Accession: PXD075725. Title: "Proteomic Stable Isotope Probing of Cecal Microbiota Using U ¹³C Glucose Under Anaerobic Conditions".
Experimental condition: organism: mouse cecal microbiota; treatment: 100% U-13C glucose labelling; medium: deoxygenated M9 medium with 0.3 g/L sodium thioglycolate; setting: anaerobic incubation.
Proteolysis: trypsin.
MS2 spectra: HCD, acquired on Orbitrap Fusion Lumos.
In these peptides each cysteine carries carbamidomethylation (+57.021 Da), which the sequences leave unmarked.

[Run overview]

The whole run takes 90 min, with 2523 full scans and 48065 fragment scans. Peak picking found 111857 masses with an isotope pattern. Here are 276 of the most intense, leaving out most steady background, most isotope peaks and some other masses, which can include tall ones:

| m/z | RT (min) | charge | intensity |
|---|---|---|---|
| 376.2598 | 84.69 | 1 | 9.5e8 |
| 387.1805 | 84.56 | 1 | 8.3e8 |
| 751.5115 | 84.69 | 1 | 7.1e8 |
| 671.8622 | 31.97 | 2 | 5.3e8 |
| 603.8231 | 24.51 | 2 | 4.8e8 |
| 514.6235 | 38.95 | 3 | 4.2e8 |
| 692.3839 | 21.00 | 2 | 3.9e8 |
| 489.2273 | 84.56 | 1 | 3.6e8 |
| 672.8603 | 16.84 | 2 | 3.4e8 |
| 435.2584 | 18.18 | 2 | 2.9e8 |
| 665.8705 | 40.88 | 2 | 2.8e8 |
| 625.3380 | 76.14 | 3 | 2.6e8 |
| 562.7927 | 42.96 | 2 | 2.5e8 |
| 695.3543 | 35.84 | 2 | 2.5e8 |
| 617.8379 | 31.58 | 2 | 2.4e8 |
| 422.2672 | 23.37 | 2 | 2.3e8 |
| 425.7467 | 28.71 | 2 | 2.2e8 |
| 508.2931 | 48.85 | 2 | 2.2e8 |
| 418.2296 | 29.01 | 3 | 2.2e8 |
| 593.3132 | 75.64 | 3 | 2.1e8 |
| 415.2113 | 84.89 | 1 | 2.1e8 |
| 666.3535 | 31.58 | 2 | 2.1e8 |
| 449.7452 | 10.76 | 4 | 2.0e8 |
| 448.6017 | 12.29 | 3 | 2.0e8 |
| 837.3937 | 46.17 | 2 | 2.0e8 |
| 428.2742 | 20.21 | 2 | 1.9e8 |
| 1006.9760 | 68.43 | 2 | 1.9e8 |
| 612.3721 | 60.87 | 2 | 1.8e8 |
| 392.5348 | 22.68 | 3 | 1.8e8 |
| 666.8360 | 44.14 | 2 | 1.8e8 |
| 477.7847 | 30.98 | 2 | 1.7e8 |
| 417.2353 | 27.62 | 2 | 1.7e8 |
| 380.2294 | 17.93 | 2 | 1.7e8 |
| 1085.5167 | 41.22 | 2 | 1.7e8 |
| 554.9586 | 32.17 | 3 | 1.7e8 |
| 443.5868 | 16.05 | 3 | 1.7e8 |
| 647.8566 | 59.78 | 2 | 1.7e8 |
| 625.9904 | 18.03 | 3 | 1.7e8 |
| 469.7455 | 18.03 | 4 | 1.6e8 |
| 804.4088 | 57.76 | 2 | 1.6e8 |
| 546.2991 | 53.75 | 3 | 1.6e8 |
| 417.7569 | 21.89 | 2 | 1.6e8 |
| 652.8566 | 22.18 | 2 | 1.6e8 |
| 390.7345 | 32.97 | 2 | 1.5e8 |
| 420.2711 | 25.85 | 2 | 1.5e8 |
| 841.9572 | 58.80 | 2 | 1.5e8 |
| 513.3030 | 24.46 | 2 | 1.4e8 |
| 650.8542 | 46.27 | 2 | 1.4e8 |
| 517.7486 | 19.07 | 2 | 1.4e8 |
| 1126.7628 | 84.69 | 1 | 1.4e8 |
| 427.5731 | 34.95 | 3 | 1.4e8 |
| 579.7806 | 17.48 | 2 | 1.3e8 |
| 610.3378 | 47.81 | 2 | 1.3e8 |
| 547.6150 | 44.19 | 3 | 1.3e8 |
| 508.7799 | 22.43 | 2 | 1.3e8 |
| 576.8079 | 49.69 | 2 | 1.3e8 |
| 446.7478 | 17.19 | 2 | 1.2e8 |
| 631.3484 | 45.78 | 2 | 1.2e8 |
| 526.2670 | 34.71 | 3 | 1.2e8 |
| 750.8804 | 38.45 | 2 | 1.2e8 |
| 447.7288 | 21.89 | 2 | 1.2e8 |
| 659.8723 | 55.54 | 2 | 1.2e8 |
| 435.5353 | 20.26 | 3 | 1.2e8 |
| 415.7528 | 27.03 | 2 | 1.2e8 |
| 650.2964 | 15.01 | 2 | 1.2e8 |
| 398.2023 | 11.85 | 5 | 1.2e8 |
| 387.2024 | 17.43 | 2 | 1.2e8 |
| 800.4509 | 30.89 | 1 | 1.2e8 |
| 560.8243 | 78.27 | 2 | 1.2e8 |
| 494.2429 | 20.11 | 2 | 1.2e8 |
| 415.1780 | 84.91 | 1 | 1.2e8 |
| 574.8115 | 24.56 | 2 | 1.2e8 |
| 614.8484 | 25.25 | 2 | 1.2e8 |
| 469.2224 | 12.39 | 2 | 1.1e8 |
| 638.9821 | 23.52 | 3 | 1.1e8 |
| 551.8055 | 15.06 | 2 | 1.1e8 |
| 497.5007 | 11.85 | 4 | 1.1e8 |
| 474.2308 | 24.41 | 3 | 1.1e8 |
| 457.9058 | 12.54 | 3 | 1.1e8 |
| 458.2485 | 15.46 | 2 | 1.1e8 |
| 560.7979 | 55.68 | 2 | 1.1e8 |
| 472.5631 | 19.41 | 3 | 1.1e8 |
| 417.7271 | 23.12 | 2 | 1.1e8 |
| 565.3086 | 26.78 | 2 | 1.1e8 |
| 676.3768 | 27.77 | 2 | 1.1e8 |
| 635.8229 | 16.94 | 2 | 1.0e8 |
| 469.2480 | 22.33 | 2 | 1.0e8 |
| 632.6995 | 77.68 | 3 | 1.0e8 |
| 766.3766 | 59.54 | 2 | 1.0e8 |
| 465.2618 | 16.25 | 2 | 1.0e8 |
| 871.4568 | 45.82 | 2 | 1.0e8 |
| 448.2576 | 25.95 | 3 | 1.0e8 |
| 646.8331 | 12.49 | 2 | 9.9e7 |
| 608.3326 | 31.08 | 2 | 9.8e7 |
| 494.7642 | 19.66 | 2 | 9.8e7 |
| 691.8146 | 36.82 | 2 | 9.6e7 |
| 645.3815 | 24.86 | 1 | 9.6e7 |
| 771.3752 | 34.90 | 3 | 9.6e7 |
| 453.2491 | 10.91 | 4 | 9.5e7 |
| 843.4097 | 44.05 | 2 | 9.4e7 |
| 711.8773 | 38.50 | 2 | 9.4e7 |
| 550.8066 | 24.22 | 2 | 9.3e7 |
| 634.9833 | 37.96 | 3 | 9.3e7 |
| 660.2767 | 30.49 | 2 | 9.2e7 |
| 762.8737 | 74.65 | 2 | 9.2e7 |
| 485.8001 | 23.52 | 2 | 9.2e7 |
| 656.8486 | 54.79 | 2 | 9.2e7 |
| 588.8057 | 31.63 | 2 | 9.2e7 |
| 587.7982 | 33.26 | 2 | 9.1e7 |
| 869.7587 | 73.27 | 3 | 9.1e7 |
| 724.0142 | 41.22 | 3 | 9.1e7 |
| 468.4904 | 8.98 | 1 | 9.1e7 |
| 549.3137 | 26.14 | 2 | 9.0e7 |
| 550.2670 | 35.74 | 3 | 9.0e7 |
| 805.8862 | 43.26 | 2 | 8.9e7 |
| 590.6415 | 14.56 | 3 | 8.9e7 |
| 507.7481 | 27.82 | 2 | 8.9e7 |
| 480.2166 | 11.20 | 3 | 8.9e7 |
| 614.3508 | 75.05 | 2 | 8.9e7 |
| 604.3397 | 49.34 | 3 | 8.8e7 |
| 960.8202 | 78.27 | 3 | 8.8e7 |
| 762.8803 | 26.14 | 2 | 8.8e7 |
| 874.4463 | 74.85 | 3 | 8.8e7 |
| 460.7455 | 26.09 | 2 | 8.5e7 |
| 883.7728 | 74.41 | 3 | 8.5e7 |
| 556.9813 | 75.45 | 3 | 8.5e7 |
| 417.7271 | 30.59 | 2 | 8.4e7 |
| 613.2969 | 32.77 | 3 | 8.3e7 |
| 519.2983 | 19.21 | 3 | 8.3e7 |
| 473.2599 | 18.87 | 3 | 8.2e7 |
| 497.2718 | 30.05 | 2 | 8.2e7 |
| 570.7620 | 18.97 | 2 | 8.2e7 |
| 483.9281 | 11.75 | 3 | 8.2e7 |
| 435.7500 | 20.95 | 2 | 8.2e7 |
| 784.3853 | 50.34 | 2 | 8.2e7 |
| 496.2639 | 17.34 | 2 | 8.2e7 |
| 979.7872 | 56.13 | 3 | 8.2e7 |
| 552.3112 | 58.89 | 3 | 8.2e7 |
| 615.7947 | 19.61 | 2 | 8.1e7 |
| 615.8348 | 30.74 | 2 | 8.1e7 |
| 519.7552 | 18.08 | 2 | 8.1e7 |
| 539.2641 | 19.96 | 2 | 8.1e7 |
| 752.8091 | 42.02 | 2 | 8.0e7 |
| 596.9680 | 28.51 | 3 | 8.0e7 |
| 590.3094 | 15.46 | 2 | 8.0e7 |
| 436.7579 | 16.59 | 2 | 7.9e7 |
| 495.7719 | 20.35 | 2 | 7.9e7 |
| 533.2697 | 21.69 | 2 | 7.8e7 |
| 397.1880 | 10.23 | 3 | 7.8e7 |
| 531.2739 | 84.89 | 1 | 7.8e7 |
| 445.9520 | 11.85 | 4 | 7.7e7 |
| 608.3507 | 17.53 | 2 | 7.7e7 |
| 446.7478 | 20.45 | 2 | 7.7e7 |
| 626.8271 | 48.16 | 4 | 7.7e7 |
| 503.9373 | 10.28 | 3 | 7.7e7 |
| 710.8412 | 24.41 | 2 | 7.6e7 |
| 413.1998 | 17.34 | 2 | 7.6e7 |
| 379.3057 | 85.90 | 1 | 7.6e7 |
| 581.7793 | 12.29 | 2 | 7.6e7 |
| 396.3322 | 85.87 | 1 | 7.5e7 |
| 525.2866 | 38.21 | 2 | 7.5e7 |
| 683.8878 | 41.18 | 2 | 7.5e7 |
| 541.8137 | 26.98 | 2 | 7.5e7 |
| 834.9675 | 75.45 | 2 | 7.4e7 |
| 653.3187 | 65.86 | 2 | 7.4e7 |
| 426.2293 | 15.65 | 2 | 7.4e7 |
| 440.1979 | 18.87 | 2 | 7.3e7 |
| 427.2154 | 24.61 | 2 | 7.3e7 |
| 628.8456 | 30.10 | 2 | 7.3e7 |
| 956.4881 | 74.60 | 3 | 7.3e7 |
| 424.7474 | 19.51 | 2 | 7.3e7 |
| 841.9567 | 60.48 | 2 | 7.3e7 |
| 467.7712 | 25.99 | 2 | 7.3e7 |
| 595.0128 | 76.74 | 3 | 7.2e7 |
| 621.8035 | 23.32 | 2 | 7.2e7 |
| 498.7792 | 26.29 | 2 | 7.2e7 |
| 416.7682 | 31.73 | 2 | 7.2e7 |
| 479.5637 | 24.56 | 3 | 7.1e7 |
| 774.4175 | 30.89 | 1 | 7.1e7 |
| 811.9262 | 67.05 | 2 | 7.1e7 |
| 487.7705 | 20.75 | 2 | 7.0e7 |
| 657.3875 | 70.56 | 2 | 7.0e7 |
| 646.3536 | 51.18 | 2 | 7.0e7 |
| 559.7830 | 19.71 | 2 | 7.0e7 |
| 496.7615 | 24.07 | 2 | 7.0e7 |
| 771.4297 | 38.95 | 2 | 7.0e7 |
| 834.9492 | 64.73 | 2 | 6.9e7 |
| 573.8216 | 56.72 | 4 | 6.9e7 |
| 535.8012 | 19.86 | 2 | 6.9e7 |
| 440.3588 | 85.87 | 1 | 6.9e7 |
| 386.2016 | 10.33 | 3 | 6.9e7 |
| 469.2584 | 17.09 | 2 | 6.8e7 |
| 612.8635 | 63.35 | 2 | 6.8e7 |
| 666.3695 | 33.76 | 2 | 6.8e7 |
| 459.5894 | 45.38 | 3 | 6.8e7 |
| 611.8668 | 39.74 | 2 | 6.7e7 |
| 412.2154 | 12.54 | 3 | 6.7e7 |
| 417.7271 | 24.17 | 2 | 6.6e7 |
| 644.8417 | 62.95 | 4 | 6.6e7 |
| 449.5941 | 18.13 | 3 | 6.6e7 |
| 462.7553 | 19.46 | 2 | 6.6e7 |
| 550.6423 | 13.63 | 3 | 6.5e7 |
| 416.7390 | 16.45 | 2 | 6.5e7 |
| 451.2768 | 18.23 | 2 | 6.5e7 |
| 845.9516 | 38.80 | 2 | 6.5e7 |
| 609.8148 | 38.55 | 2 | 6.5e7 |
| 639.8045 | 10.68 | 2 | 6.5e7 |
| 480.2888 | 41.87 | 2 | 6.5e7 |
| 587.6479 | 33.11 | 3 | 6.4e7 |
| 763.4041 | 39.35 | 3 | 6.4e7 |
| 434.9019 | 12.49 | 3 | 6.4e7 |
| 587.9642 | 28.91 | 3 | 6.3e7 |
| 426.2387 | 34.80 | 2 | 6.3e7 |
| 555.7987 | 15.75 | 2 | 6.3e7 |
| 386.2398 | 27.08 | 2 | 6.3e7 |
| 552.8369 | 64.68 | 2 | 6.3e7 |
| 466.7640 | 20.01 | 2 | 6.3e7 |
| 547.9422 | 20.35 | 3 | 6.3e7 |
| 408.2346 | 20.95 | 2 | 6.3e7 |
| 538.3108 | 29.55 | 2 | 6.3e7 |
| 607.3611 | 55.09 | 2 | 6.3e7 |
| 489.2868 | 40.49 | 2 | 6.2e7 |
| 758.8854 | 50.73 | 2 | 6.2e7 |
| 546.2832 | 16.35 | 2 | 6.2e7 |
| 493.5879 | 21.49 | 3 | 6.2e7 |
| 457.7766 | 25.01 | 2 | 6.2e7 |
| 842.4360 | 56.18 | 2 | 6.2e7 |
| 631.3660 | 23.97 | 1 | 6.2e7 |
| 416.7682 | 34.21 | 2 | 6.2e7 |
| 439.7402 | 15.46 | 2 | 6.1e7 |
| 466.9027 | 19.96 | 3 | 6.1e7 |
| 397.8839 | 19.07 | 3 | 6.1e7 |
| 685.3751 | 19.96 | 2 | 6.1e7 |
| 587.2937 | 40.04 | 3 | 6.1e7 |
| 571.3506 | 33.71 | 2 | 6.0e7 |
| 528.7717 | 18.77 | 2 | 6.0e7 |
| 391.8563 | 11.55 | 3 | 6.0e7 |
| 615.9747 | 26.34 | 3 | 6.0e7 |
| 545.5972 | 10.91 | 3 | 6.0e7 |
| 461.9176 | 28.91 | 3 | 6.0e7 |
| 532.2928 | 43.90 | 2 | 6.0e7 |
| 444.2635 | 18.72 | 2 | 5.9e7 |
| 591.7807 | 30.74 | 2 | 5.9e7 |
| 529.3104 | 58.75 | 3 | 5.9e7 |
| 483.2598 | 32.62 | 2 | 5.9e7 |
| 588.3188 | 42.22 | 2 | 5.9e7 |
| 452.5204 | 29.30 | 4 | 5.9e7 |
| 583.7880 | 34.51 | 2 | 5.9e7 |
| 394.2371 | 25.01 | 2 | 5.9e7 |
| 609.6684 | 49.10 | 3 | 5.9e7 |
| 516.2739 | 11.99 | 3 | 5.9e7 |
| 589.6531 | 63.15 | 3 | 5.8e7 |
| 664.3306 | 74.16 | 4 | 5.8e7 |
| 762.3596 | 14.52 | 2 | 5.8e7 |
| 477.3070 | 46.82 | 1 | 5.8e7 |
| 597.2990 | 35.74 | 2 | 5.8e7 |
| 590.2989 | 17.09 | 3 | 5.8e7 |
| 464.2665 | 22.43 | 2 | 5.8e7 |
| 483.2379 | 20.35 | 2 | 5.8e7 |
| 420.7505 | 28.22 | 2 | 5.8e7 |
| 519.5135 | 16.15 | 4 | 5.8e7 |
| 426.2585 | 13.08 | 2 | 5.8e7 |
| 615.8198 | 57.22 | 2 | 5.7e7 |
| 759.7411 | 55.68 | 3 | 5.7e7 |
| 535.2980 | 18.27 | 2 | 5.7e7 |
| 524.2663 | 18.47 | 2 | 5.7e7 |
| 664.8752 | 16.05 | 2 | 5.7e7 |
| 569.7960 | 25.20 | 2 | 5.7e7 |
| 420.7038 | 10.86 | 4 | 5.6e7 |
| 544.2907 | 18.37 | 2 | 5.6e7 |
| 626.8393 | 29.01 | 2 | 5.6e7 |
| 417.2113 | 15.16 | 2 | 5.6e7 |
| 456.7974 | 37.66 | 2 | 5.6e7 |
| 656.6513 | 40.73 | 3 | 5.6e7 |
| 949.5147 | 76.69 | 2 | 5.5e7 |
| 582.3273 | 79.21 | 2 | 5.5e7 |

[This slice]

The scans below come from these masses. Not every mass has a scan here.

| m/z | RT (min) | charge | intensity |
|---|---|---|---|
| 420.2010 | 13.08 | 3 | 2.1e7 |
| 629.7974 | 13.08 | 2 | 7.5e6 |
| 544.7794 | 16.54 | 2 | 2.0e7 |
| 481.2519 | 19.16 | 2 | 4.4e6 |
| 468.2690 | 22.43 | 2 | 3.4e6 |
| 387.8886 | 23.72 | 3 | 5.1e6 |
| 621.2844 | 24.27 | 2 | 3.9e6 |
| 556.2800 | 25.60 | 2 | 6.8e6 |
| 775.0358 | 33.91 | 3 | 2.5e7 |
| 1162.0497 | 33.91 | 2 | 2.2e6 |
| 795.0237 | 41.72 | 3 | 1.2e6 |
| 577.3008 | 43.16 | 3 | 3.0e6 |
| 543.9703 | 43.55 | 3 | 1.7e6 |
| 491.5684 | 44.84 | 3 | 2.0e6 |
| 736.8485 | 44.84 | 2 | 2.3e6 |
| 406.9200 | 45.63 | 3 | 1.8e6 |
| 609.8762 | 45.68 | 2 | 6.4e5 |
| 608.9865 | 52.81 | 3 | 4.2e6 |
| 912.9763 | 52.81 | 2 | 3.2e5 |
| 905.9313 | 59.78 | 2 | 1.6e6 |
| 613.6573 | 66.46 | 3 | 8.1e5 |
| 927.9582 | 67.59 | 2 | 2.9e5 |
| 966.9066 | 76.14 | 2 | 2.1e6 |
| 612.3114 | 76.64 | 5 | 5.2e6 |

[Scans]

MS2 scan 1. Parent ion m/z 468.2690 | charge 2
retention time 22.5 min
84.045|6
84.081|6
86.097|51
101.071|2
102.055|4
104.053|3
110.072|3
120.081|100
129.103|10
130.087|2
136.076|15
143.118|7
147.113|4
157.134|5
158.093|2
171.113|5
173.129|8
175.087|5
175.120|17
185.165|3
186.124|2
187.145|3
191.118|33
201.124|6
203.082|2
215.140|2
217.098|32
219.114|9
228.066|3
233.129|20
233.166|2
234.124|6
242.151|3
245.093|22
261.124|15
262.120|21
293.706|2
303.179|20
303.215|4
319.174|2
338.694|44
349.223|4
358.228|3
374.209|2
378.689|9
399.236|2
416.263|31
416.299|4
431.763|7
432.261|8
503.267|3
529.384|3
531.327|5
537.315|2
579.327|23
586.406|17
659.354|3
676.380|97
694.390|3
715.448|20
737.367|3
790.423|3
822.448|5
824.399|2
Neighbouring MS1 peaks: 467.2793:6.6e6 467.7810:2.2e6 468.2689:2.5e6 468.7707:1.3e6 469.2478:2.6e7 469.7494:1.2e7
Matched peaks:
175.120,y1 +R
319.174,y3 +GS
432.261,y4 +I
531.327,y5 +V
694.390,y6 +Y
822.448,y8 +GA
171.113,b2 +IG
242.151,b3 +A
158.093,y1-17
676.380,y6-18
338.694,y6-18^2+
374.209,y7-18^2+
143.118,a2
86.097,immonium L/I
136.076,immonium Y
Potential peptides:
1. IGAYVIGSR (99%)
Likely interfering peptide: AFEGLLKR (2+), giving b2 219.114, y2 303.215, y3 416.299, y4 529.384, y5 586.406, y6 715.448

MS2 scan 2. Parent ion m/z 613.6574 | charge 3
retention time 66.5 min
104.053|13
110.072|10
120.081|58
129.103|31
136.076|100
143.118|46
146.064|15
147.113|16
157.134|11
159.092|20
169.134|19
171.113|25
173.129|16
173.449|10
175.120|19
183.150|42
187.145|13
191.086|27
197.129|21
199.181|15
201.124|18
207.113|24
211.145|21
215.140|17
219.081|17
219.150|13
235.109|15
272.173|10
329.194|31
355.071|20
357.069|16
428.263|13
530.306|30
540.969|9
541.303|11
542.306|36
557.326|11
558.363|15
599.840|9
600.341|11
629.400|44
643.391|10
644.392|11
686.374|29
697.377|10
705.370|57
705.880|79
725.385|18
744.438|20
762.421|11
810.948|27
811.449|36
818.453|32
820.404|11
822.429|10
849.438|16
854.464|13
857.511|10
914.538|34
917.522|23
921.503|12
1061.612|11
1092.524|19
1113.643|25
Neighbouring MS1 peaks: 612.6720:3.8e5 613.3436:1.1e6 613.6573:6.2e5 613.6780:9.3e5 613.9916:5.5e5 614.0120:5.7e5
Matched peaks:
175.120,y1 +R
530.306,y5
643.391,y6 +L
744.438,y7 +T
914.538,y9 +GI
1061.612,y10 +F
599.840,y11^2+ +H
705.880,y13^2+ +PD
762.421,y14^2+ +L
810.948,y15^2+ +P
540.969,y15^3+
854.464,y16^2+ +S
219.081,b2 +MS
191.086,a2
104.053,immonium M
110.072,immonium H
120.081,immonium F
541.303,y15^3+ 13C
600.341,y11^2+ 13C
811.449,y15^2+ 13C
Potential peptides:
1. MSPLPDHFGITLGNALR (99%)

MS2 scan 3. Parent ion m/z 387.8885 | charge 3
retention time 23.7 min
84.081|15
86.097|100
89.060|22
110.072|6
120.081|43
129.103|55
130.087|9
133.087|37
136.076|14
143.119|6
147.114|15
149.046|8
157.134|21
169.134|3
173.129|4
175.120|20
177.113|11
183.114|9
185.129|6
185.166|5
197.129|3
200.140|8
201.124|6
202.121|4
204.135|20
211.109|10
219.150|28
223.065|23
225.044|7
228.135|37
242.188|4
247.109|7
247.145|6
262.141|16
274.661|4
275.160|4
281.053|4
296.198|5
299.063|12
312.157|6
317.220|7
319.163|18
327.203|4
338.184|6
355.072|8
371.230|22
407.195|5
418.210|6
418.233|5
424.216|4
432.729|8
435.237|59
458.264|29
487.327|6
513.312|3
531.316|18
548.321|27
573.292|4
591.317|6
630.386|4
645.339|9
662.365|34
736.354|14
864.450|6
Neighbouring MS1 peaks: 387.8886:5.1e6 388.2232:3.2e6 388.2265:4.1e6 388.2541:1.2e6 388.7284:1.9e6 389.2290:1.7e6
Matched peaks:
147.114,y1 +K
262.141,y2 +D
458.264,y4 +PV
573.292,y5 +D
736.354,y6 +Y
864.450,y7 +K
432.729,y7^2+
185.129,b2 +IA
129.103,y1-18
130.087,y1-17
424.216,y7-17^2+
157.134,a2
312.157,int DPV
407.195,int KYD
84.081,immonium K-17
86.097,immonium L/I
136.076,immonium Y
Potential peptides:
1. IALKYDPVDK (99%)

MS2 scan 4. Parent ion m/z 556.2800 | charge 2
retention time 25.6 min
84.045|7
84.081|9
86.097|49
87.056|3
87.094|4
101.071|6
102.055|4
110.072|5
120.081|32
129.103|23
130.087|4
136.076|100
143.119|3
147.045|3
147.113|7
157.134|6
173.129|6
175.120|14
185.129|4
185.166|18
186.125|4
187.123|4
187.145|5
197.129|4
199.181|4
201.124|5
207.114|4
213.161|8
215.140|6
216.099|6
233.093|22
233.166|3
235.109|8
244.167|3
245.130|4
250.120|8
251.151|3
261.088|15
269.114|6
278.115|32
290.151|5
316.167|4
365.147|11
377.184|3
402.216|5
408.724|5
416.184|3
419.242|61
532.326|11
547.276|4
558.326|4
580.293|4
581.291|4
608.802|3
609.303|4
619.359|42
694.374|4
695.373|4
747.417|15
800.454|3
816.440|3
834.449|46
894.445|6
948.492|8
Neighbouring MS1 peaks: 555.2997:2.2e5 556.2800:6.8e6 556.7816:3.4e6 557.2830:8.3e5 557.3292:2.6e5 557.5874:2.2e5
Matched peaks:
175.120,y1 +R
419.242,y3 +PF
532.326,y4 +I
619.359,y5 +S
747.417,y6 +Q
834.449,y7 +S
948.492,y8 +N
278.115,b2 +YN
365.147,b3 +S
402.216,y3-17
816.440,y7-18
408.724,y7-18^2+
261.088,b2-17
250.120,a2
547.276,precursor-18^2+
173.129,int SI-28
201.124,int SI
216.099,int SQ
245.130,int PF
84.045,immonium Q-17
86.097,immonium L/I
87.056,immonium N
101.071,immonium Q
120.081,immonium F
136.076,immonium Y
Potential peptides:
1. YNSQSIPFR (99%)

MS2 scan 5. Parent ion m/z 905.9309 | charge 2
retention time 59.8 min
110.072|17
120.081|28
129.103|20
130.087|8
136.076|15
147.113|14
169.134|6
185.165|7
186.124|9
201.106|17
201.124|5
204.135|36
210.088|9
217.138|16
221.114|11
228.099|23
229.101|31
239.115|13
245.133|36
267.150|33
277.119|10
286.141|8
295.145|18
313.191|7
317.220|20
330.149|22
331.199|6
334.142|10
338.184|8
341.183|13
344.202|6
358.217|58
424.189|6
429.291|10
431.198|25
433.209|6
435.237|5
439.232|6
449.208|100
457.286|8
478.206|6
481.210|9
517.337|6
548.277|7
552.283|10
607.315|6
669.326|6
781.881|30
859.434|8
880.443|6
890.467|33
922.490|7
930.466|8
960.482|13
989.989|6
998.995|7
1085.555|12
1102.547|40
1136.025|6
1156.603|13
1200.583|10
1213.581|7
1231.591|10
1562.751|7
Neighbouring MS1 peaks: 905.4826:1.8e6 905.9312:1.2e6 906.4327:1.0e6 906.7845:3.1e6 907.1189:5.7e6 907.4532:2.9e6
Matched peaks:
147.113,y1 +K
607.315,y5
890.467,y8 +PSV
1102.547,y10 +PD
1231.591,y11 +E
295.145,b2 +FF
424.189,b3 +E
481.210,b4 +G
129.103,y1-18
130.087,y1-17
1213.581,y11-18
267.150,a2
286.141,int EGV
334.142,int FEG
433.209,int FEGV
120.081,immonium F
Potential peptides:
1. FFEGVEPDPSVETVMK (99%)
Likely interfering peptide: ASSLYTVHTPVPAGHDYFEESLLGK (3+), giving y2 204.135, y3 317.220, y5 517.337, b8 859.434, y8 922.490, b9 960.482, y9 1085.555, b11 1156.603, y10 1200.583, y14 1562.751

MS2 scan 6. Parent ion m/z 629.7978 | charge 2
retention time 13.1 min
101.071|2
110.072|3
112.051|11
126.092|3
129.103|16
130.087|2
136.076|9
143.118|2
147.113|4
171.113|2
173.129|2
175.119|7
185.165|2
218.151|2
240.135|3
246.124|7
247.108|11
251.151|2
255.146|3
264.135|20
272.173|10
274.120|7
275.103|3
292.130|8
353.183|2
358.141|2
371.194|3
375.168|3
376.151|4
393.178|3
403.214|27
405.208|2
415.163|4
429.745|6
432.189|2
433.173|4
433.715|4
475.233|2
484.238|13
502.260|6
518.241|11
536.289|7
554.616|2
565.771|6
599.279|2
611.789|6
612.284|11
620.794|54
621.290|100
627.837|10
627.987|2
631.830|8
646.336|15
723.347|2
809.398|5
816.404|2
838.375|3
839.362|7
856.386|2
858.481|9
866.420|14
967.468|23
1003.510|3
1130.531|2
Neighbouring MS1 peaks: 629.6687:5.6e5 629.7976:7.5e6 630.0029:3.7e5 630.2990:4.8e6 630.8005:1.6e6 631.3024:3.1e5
Matched peaks:
175.119,y1 +R
272.173,y2 +P
403.214,y3 +M
518.241,y4 +D
646.336,y5 +K
809.398,y6 +Y
405.208,y6^2+
866.420,y7 +G
433.715,y7^2+
967.468,y8 +T
484.238,y8^2+
1130.531,y9 +Y
565.771,y9^2+
292.130,b2 +QY
393.178,b3 +T
856.386,b7
255.146,y2-17
475.233,y8-18^2+
274.120,b2-18
275.103,b2-17
375.168,b3-18
376.151,b3-17
432.189,b4-18
433.173,b4-17
723.347,b6-18
838.375,b7-18
839.362,b7-17
101.071,a1
264.135,a2
620.794,precursor-18^2+
621.290,precursor-17^2+
136.076,immonium Y
Potential peptides:
1. QYTGYKDMPR (99%)

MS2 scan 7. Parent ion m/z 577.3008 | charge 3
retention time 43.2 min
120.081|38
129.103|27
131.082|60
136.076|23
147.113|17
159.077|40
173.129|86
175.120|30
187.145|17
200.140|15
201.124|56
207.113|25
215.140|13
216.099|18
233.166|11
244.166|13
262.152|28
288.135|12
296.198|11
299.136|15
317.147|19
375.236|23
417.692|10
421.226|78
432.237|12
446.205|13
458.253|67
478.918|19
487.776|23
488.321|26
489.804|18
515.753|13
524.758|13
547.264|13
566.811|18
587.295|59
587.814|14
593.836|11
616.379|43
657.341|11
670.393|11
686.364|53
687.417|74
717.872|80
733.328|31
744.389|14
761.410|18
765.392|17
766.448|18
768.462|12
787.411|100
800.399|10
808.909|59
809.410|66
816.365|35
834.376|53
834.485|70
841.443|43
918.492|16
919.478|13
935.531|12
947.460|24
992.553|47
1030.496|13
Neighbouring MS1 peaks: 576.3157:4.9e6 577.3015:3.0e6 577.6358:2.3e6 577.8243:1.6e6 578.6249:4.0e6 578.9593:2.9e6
Matched peaks:
147.113,y1 +K
187.145,y3^2+ +LL
296.198,y5^2+ +AF
593.836,y10^2+
765.392,y13^2+ +DNN
808.909,y14^2+ +S
201.124,b2 +IS
129.103,y1-18
935.531,y8-17
800.399,y14-17^2+
173.129,a2
120.081,immonium F
136.076,immonium Y
809.410,y14^2+ 13C
Potential peptides:
1. ISDNNPHYTPAFLLK (65%)
Likely interfering peptide: SAGTFAQLISR (2+), giving b2 159.077, y1 175.120, b3 216.099, y2 262.152, b4 317.147, y3 375.236, y4 488.321, y5 616.379, y6 687.417, y7 834.485, y9 992.553

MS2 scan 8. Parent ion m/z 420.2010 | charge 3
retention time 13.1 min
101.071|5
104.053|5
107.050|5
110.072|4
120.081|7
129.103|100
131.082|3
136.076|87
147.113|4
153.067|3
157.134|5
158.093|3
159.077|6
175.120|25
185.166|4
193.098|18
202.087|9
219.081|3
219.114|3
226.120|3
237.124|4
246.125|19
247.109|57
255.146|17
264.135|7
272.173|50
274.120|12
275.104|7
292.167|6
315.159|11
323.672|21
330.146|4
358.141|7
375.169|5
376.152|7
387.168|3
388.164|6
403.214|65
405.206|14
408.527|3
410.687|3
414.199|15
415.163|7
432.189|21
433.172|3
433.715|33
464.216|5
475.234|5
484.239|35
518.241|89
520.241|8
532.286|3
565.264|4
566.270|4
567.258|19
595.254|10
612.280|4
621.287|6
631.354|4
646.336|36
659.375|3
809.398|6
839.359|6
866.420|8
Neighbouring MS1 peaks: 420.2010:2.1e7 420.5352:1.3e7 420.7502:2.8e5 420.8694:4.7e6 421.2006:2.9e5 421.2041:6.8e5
The same neutral mass as scan 6, in a different charge state and at about the same time. Recurring here: scan 6's y3, y4, y5, y6, y6^2+, y7, y7^2+ and y8^2+.
Matched peaks:
175.120,y1 +R
272.173,y2 +P
403.214,y3 +M
518.241,y4 +D
646.336,y5 +K
323.672,y5^2+
809.398,y6 +Y
405.206,y6^2+
866.420,y7 +G
433.715,y7^2+
484.239,y8^2+ +T
158.093,y1-17
255.146,y2-17
315.159,y5-17^2+
475.234,y8-18^2+
274.120,b2-18
275.104,b2-17
375.169,b3-18
376.152,b3-17
432.189,b4-18
433.172,b4-17
595.254,b5-18
839.359,b7-17
101.071,a1
264.135,a2
414.199,precursor-18^3+
131.082,int TG-28
159.077,int TG
292.167,int YK
464.216,int GYKD
104.053,immonium M
136.076,immonium Y
Potential peptides:
1. QYTGYKDMPR (99%)

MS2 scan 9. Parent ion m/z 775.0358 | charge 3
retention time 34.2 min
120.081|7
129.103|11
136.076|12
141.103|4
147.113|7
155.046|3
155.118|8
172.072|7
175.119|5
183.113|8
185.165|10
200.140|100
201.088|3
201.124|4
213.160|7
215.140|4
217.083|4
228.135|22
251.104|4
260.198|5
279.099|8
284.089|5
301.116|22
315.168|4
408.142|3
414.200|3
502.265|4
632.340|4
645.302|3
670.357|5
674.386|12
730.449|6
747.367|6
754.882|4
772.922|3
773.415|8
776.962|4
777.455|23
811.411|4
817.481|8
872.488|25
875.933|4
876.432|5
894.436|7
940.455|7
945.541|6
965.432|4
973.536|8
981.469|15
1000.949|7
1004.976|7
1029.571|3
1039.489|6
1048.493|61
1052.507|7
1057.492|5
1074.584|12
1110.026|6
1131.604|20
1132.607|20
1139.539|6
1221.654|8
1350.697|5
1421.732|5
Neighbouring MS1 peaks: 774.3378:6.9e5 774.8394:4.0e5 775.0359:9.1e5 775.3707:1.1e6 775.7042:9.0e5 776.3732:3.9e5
Matched peaks:
147.113,y1 +K
674.386,y6
872.488,y8 +PT
973.536,y9 +T
1074.584,y10 +T
1221.654,y11 +F
1350.697,y12 +E
1421.732,y13 +A
811.411,y15^2+ +AE
875.933,y16^2+ +E
940.455,y17^2+ +E
1004.976,y18^2+ +E
1048.493,y19^2+ +S
228.135,b2 +NI
315.168,b3 +S
129.103,y1-18
1039.489,y19-18^2+
200.140,a2
183.113,int IS-18
201.088,int EA
201.124,int IS
217.083,int SE
120.081,immonium F
876.432,y16^2+ 13C
Potential peptides:
1. NISEEEAEAEFTTPTPSNTKK (99%)

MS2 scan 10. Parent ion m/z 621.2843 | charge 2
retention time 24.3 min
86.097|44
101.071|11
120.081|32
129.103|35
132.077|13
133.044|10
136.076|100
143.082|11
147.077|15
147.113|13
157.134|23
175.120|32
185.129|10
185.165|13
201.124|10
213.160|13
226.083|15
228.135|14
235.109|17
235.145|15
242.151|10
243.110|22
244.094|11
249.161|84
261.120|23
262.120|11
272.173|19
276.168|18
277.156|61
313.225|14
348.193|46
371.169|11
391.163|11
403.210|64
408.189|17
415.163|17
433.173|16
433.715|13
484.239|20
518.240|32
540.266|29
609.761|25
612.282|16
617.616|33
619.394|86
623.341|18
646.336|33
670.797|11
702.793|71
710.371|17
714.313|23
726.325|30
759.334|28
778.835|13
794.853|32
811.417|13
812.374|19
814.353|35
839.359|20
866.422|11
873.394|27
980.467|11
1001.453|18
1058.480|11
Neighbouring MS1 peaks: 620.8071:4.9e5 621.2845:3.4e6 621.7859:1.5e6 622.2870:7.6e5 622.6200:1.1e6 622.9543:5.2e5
Relative to scan 6, the neutral mass is about 17.03 Da lighter. The peaks in common include that scan's y1, y2, y3, y4, y5, y7, y7^2+ and y8^2+. Shifted by that mass: scan 6's b7 to 839.359.
Matched peaks:
175.120,y1 +R
272.173,y2 +P
403.210,y3 +M
518.240,y4 +D
646.336,y5 +K
866.422,y7 +GY
433.715,y7^2+
484.239,y8^2+ +T
433.173,b4
839.359,b7 +YKD
415.163,b4-18
612.282,precursor-18^2+
101.071,immonium Q
136.076,immonium Y
Potential peptides:
1. [Gln->pyro-Glu]-QYTGYKDMPR (99%)

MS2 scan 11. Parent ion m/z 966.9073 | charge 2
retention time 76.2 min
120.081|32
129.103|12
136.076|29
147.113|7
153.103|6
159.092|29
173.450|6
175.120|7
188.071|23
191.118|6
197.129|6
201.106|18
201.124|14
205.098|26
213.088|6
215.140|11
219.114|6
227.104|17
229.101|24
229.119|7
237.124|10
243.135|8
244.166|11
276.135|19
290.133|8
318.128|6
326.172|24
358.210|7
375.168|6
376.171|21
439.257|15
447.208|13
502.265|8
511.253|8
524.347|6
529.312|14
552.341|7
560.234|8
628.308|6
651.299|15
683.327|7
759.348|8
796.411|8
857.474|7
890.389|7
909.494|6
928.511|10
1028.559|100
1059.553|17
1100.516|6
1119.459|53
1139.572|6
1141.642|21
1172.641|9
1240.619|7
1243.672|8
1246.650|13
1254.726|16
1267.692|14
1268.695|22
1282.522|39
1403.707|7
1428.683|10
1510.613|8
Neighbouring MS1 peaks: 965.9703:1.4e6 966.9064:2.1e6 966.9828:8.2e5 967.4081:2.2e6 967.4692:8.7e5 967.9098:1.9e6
Matched peaks:
205.098,y1 +W
276.135,y2 +A
651.299,y5 +PMF
628.308,b5
759.348,b6 +M
890.389,b7 +M
1119.459,b9 +ND
560.234,b9^2+
1282.522,b10 +Y
1510.613,b12 +PM
376.171,int PMF
447.208,int PMFA
120.081,immonium F
136.076,immonium Y
159.092,immonium W
Potential peptides:
1. REVNEMMNDYPMFAW (99%)

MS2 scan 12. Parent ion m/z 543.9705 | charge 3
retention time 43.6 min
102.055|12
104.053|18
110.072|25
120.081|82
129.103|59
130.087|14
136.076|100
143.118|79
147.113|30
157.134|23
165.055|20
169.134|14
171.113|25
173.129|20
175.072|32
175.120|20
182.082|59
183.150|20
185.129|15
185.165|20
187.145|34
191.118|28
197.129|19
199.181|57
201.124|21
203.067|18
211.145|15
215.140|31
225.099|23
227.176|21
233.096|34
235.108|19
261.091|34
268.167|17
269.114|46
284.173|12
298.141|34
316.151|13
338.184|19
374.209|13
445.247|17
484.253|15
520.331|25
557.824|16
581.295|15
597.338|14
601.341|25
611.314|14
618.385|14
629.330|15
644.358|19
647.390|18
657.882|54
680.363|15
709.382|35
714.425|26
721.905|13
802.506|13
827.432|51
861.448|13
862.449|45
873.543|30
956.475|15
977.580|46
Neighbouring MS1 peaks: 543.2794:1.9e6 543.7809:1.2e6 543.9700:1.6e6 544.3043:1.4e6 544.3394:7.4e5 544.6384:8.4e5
Matched peaks:
147.113,y1 +K
284.173,y2 +H
484.253,y4 +AE
597.338,y5 +I
977.580,y9
557.824,y10^2+ +H
601.341,y11^2+ +S
657.882,y12^2+ +L
714.425,y13^2+ +I
203.067,b2 +DS
316.151,b3 +I
129.103,y1-18
130.087,y1-17
298.141,b3-18
175.072,a2
268.167,int PVA
338.184,int LSH
102.055,immonium E
110.072,immonium H
Potential peptides:
1. DSILSHPVAIIAEHK (99%)

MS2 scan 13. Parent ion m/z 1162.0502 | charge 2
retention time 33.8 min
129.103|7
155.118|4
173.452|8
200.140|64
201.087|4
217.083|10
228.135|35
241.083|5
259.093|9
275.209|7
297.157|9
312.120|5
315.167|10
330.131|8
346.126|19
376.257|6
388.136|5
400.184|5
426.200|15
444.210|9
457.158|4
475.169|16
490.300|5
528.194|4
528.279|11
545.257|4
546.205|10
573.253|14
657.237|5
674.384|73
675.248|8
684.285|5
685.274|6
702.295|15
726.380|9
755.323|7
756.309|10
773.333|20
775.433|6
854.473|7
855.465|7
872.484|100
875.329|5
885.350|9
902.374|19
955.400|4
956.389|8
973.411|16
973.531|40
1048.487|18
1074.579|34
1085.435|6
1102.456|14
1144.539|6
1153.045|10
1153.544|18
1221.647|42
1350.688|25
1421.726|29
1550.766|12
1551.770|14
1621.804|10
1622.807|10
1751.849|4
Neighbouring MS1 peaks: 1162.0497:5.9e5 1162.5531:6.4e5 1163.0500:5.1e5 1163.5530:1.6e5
Same neutral mass as scan 9, at another charge and at about the same time. Shared peaks include that scan's y6, y8, y9, y10, y11, y12, y13 and y19^2+.
Matched peaks:
275.209,y2 +KK
376.257,y3 +T
490.300,y4 +N
674.384,y6 +PS
775.433,y7 +T
872.484,y8 +P
973.531,y9 +T
1074.579,y10 +T
1221.647,y11 +F
1350.688,y12 +E
1421.726,y13 +A
1550.766,y14 +E
1621.804,y15 +A
1048.487,y19^2+
228.135,b2 +NI
315.167,b3 +S
444.210,b4 +E
573.253,b5 +E
702.295,b6 +E
773.333,b7 +A
902.374,b8 +E
973.411,b9 +A
1102.456,b10 +E
129.103,y1-18
854.473,y8-18
855.465,y8-17
297.157,b3-18
426.200,b4-18
684.285,b6-18
685.274,b6-17
755.323,b7-18
756.309,b7-17
885.350,b8-17
955.400,b9-18
956.389,b9-17
1085.435,b10-17
200.140,a2
545.257,a5
1153.045,precursor-18^2+
1153.544,precursor-17^2+
201.087,int EA
217.083,int SE
241.083,int EE-18
259.093,int EE
312.120,int EEA-18
330.131,int EEA
346.126,int SEE
388.136,int EEE
400.184,int TPSN
475.169,int SEEE
528.279,int PSNTK
1551.770,y14 13C
1622.807,y15 13C
Potential peptides:
1. NISEEEAEAEFTTPTPSNTKK (99%)

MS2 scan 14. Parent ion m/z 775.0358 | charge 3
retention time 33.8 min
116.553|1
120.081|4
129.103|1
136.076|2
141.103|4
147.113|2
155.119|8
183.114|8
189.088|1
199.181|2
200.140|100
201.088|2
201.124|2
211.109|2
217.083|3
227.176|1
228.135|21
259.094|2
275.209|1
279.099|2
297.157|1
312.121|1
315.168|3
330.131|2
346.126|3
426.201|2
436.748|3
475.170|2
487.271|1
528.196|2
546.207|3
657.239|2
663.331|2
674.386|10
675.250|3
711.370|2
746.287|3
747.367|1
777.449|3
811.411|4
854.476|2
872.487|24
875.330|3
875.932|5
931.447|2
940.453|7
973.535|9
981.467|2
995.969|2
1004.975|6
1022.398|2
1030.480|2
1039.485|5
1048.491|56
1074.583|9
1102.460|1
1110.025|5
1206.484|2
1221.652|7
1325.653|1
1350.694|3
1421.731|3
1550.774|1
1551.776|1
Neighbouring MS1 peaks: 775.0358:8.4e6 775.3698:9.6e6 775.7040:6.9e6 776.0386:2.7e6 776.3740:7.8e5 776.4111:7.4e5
The same precursor as scan 9 and at about the same time. The peaks in common include that scan's y11, y12, y13, y15^2+, y16^2+, y17^2+, y18^2+ and y19^2+.
Matched peaks:
147.113,y1 +K
275.209,y2 +K
674.386,y6
872.487,y8 +PT
436.748,y8^2+
973.535,y9 +T
487.271,y9^2+
1074.583,y10 +T
1221.652,y11 +F
1350.694,y12 +E
1421.731,y13 +A
711.370,y13^2+
1550.774,y14 +E
811.411,y15^2+ +A
875.932,y16^2+ +E
940.453,y17^2+ +E
1004.975,y18^2+ +E
1048.491,y19^2+ +S
228.135,b2 +NI
315.168,b3 +S
1102.460,b10
129.103,y1-18
854.476,y8-18
931.447,y17-18^2+
995.969,y18-18^2+
1039.485,y19-18^2+
211.109,b2-17
297.157,b3-18
426.201,b4-18
200.140,a2
183.114,int IS-18
189.088,int SE-28
201.088,int EA
201.124,int IS
217.083,int SE
259.094,int EE
312.121,int EEA-18
330.131,int EEA
346.126,int SEE
475.170,int SEEE
120.081,immonium F
1551.776,y14 13C
Potential peptides:
1. NISEEEAEAEFTTPTPSNTKK (99%)

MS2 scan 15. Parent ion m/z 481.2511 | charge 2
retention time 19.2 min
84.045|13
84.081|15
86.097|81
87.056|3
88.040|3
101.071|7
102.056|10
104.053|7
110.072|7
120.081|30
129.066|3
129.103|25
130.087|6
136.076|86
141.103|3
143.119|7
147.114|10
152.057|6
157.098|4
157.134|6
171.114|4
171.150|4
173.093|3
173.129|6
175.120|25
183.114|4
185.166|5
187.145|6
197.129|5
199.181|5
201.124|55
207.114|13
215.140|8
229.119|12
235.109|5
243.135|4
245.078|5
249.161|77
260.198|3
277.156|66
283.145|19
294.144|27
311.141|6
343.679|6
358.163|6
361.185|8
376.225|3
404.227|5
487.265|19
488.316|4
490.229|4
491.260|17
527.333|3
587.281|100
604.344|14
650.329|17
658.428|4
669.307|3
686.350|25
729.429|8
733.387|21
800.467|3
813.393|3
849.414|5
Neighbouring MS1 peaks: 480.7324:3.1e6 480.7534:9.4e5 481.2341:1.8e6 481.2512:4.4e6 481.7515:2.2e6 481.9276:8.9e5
Matched peaks:
175.120,y1 +R
404.227,y4 +SAA
491.260,y5 +S
604.344,y6 +L
733.387,y7 +E
229.119,b2 +DI
358.163,b3 +E
88.040,a1
201.124,a2
84.045,immonium E-18
86.097,immonium L/I
102.056,immonium E
Potential peptides:
1. DIELSSAAR (80%)

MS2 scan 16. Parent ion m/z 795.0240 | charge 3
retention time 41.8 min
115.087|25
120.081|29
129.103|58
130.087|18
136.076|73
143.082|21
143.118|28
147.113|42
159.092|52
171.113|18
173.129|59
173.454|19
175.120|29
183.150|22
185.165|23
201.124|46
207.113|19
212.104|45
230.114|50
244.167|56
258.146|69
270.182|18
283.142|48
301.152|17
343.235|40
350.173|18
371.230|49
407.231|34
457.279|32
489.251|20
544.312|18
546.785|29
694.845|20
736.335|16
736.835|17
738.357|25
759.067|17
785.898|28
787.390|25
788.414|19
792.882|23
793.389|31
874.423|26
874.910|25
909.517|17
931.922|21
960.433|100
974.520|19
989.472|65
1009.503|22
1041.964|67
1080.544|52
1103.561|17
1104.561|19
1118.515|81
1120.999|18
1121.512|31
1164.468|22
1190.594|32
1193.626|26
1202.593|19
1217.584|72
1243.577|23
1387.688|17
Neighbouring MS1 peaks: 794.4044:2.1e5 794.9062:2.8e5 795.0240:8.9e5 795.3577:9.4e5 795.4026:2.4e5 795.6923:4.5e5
Matched peaks:
175.120,y1 +R
1243.577,y10
736.335,y12^2+ +NN
792.882,y13^2+ +I
931.922,y15^2+ +DY
960.433,y16^2+ +G
1041.964,y17^2+ +Y
1120.999,y19^2+ +SA
143.082,b2 +AA
230.114,b3 +S
301.152,b4 +A
212.104,b3-18
283.142,b4-18
115.087,a2
120.081,immonium F
136.076,immonium Y
736.835,y12^2+ 13C
793.389,y13^2+ 13C
Potential peptides:
1. AASAYGDYINNPNHFTEDEVR (99%)

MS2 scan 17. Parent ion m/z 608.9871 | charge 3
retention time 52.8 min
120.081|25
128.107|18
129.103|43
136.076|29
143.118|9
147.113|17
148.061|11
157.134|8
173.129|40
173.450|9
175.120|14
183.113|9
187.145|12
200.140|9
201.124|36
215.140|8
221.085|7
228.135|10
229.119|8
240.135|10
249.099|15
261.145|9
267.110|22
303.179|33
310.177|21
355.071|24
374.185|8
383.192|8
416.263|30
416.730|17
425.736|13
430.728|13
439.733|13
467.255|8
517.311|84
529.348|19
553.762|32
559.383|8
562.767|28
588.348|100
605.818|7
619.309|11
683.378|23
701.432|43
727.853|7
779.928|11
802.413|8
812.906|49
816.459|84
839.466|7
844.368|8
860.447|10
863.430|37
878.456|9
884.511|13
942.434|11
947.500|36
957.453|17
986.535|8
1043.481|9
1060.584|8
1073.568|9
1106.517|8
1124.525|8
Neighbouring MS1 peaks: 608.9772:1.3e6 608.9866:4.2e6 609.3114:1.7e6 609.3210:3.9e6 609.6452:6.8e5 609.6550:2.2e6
Matched peaks:
175.120,y1 +R
303.179,y3 +GA
416.263,y4 +I
517.311,y5 +T
588.348,y6 +A
701.432,y7 +L
816.459,y8 +D
947.500,y9 +M
1060.584,y10 +L
779.928,y14^2+
267.110,b2 +EH
383.192,b6^2+
878.456,b7 +L
439.733,b7^2+
1124.525,b9 +MD
562.767,b9^2+
619.309,b10^2+ +L
249.099,b2-18
374.185,b6-18^2+
860.447,b7-18
430.728,b7-18^2+
1106.517,b9-18
553.762,b9-18^2+
187.145,int TI-28
215.140,int TI
229.119,int DL
Potential peptides:
1. EHKPLCLMDLATIGAR (99%)
Likely interfering peptide: VTGIEDHSFGVPYIYK (3+), giving y1 147.113, b2 201.124, y2 310.177, y5 683.378, y7 839.466, y8 986.535, b10 1043.481, y9 1073.568

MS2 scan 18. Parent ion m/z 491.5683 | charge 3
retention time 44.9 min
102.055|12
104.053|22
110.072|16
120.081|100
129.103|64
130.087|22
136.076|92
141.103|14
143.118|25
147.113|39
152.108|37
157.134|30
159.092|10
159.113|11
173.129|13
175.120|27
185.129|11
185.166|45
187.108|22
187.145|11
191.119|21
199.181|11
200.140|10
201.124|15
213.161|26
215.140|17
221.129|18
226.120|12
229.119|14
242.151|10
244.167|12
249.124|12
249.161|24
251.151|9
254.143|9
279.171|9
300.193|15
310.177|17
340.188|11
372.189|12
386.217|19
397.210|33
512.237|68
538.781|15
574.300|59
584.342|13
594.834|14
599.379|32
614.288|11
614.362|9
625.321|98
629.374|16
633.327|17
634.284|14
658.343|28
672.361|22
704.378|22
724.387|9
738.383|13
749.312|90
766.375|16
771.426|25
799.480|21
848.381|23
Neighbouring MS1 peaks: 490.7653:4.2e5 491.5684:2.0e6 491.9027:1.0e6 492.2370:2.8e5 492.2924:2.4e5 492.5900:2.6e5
Matched peaks:
147.113,y1 +K
310.177,y2 +Y
397.210,y3 +S
512.237,y4 +D
625.321,y5 +L
724.387,y6 +V
372.189,b3 +KNE
634.284,b5 +FD
749.312,b6 +D
848.381,b7 +V
129.103,y1-18
130.087,y1-17
226.120,b2-17
102.055,immonium E
120.081,immonium F
136.076,immonium Y
Potential peptides:
1. KNEFDDVLDSYK (99%)

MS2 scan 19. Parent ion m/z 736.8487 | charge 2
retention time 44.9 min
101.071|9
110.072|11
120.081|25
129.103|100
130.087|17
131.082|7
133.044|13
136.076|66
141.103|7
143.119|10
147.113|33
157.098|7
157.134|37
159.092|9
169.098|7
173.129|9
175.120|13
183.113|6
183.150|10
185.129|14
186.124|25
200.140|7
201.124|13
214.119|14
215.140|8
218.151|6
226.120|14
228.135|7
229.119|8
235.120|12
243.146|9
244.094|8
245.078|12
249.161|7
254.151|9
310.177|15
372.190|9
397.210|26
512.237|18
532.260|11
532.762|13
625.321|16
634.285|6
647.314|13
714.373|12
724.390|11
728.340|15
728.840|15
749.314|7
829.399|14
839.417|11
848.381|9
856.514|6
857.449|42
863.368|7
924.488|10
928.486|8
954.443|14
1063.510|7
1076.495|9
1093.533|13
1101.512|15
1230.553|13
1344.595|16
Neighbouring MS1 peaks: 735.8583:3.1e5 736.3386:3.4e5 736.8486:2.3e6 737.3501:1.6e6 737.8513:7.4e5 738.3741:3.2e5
Same neutral mass as scan 18, at another charge and at about the same time. Shared peaks include scan 18's b6, b7, y1, y2, y3, y4, y5 and y6.
Matched peaks:
147.113,y1 +K
310.177,y2 +Y
397.210,y3 +S
512.237,y4 +D
625.321,y5 +L
724.390,y6 +V
839.417,y7 +D
954.443,y8 +D
1101.512,y9 +F
1230.553,y10 +E
1344.595,y11 +N
243.146,b2 +KN
372.190,b3 +E
634.285,b5 +FD
749.314,b6 +D
848.381,b7 +V
1076.495,b9 +LD
129.103,y1-18
130.087,y1-17
226.120,b2-17
728.340,precursor-17^2+
120.081,immonium F
136.076,immonium Y
728.840,precursor-17^2+ 13C
Potential peptides:
1. KNEFDDVLDSYK (99%)

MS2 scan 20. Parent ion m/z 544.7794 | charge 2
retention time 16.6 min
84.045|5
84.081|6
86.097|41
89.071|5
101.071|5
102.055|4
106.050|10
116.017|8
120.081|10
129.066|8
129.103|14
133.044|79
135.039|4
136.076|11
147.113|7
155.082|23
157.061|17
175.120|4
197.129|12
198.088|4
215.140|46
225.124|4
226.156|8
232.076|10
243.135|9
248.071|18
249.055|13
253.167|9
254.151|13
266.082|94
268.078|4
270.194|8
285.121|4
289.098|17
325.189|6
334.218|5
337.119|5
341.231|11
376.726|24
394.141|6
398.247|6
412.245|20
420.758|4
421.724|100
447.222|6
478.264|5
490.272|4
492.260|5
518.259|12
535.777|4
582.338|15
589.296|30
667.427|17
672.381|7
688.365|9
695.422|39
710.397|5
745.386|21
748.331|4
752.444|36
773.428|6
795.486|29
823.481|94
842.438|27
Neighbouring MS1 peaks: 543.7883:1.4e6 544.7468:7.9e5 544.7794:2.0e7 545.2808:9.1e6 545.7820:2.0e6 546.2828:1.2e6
Matched peaks:
106.050,y1 +S
266.082,y2 +C
337.119,y3 +A
394.141,y4 +G
748.331,y8
270.194,b2 +LR
341.231,b3 +A
582.338,b6 +PGS
695.422,b7 +I
752.444,b8 +G
376.726,b8^2+
823.481,b9 +A
412.245,b9^2+
492.260,b10^2+ +C
248.071,y2-18
253.167,b2-17
667.427,a7
795.486,a9
535.777,precursor-18^2+
101.071,int GA-28
129.066,int GA
155.082,int PG
232.076,int AC
289.098,int GAC
86.097,immonium L/I
133.044,immonium C(cam)
Potential peptides:
1. LRAPGSIGACS (99%)

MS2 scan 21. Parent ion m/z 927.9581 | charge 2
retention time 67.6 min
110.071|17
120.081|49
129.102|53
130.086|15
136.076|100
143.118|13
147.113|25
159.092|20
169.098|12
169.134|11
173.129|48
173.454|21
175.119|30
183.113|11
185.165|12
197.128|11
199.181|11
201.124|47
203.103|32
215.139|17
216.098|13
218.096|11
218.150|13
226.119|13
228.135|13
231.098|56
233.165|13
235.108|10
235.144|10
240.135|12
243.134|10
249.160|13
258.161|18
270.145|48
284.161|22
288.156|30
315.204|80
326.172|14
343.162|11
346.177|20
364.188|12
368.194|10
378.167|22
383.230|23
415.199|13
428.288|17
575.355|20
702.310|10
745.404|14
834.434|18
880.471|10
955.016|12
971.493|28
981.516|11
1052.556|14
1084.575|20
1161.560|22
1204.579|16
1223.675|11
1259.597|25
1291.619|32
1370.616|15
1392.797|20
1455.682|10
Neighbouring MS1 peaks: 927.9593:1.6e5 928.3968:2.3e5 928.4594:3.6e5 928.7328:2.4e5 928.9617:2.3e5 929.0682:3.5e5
Matched peaks:
147.113,y1 +K
218.150,y2 +A
315.204,y3 +P
428.288,y4 +L
575.355,y5 +F
1204.579,y11
1291.619,y12 +S
201.124,b2 +SL
288.156,b3 +S
129.102,y1-18
130.086,y1-17
183.113,b2-18
270.145,b3-18
383.230,b4-18
173.129,a2
169.098,int PA
346.177,int SLY-18
364.188,int SLY
120.081,immonium F
136.076,immonium Y
Potential peptides:
1. SLSLYSGDNDDIFLPAK (99%)

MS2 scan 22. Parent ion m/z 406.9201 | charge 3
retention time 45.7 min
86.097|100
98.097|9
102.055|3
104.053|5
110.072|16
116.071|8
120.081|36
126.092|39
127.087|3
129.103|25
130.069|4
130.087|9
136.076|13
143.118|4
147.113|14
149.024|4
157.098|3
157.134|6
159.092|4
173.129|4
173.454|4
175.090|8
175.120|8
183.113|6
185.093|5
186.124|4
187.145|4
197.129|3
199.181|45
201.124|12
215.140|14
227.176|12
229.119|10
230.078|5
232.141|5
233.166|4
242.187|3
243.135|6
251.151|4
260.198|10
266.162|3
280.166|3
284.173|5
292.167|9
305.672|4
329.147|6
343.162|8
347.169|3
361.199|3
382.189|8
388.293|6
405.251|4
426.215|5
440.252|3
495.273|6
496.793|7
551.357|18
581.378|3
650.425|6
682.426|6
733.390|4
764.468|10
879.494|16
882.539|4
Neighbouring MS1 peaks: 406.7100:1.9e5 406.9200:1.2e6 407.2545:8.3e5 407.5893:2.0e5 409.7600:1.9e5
Matched peaks:
147.113,y1 +K
260.198,y2 +I
388.293,y3 +K
551.357,y4 +Y
650.425,y5 +V
764.468,y6 +N
879.494,y7 +D
440.252,y7^2+
496.793,y8^2+ +L
227.176,b2 +LL
129.103,y1-18
130.087,y1-17
242.187,y2-18
199.181,a2
201.124,int LD-28
229.119,int LD
230.078,int DN
292.167,int YK
329.147,int DNV
343.162,int LDN
405.251,int YKI
86.097,immonium L/I
136.076,immonium Y
Potential peptides:
1. LLLDNVYKIK (99%)

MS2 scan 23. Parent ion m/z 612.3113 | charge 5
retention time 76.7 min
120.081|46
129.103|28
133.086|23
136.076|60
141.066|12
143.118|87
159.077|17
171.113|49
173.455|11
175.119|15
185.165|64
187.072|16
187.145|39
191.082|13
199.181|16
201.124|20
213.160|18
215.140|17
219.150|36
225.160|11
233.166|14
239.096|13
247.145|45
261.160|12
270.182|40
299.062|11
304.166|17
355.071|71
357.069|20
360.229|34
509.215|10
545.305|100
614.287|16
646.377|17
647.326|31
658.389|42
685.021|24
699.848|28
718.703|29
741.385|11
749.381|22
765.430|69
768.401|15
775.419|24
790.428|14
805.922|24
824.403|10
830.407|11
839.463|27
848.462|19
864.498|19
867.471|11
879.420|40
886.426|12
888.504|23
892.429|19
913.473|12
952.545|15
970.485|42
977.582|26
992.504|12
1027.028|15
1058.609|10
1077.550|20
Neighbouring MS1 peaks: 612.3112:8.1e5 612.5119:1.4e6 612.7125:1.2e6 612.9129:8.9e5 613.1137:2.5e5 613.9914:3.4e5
Matched peaks:
175.119,y1 +R
768.401,y6
867.471,y7 +V
699.848,y12^2+
749.381,y13^2+ +V
805.922,y14^2+ +L
970.485,y17^2+ +DDV
647.326,y17^3+
1027.028,y18^2+ +I
685.021,y18^3+
1077.550,y19^2+ +T
718.703,y19^3+
830.407,y22^3+ +DGY
892.429,y24^3+ +GE
171.113,b2 +AV
270.182,b3 +V
741.385,b8
886.426,b9-18
143.118,a2
136.076,immonium Y
Potential peptides:
1. AVVIGEDGYTIDDVLVHDAHAVDDILHR (99%)
Likely interfering peptide: VFIVPGFIFGK (2+), giving b2 247.145, b3 360.229, y7 765.430, y8 864.498, y9 977.582

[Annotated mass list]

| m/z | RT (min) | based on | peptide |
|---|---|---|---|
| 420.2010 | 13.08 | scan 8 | QYTGYKDMPR |
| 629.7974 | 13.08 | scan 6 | QYTGYKDMPR |
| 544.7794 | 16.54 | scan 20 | LRAPGSIGACS |
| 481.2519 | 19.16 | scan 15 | DIELSSAAR (uncertain) |
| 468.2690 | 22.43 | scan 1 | IGAYVIGSR |
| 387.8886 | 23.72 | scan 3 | IALKYDPVDK |
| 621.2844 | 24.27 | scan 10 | [Gln->pyro-Glu]-QYTGYKDMPR |
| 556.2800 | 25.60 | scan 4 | YNSQSIPFR |
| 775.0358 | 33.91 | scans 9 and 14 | NISEEEAEAEFTTPTPSNTKK |
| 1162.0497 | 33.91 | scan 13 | NISEEEAEAEFTTPTPSNTKK |
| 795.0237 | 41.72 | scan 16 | AASAYGDYINNPNHFTEDEVR |
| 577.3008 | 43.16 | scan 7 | ISDNNPHYTPAFLLK (uncertain) |
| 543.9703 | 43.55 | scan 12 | DSILSHPVAIIAEHK |
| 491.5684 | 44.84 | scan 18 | KNEFDDVLDSYK |
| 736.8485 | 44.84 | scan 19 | KNEFDDVLDSYK |
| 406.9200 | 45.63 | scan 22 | LLLDNVYKIK |
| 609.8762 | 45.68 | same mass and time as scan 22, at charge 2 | LLLDNVYKIK |
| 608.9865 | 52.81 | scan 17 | EHKPLCLMDLATIGAR |
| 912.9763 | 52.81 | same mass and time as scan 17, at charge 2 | EHKPLCLMDLATIGAR |
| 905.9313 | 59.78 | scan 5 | FFEGVEPDPSVETVMK |
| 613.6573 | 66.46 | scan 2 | MSPLPDHFGITLGNALR |
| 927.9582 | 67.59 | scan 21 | SLSLYSGDNDDIFLPAK |
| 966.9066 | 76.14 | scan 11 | REVNEMMNDYPMFAW |
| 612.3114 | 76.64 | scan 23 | AVVIGEDGYTIDDVLVHDAHAVDDILHR |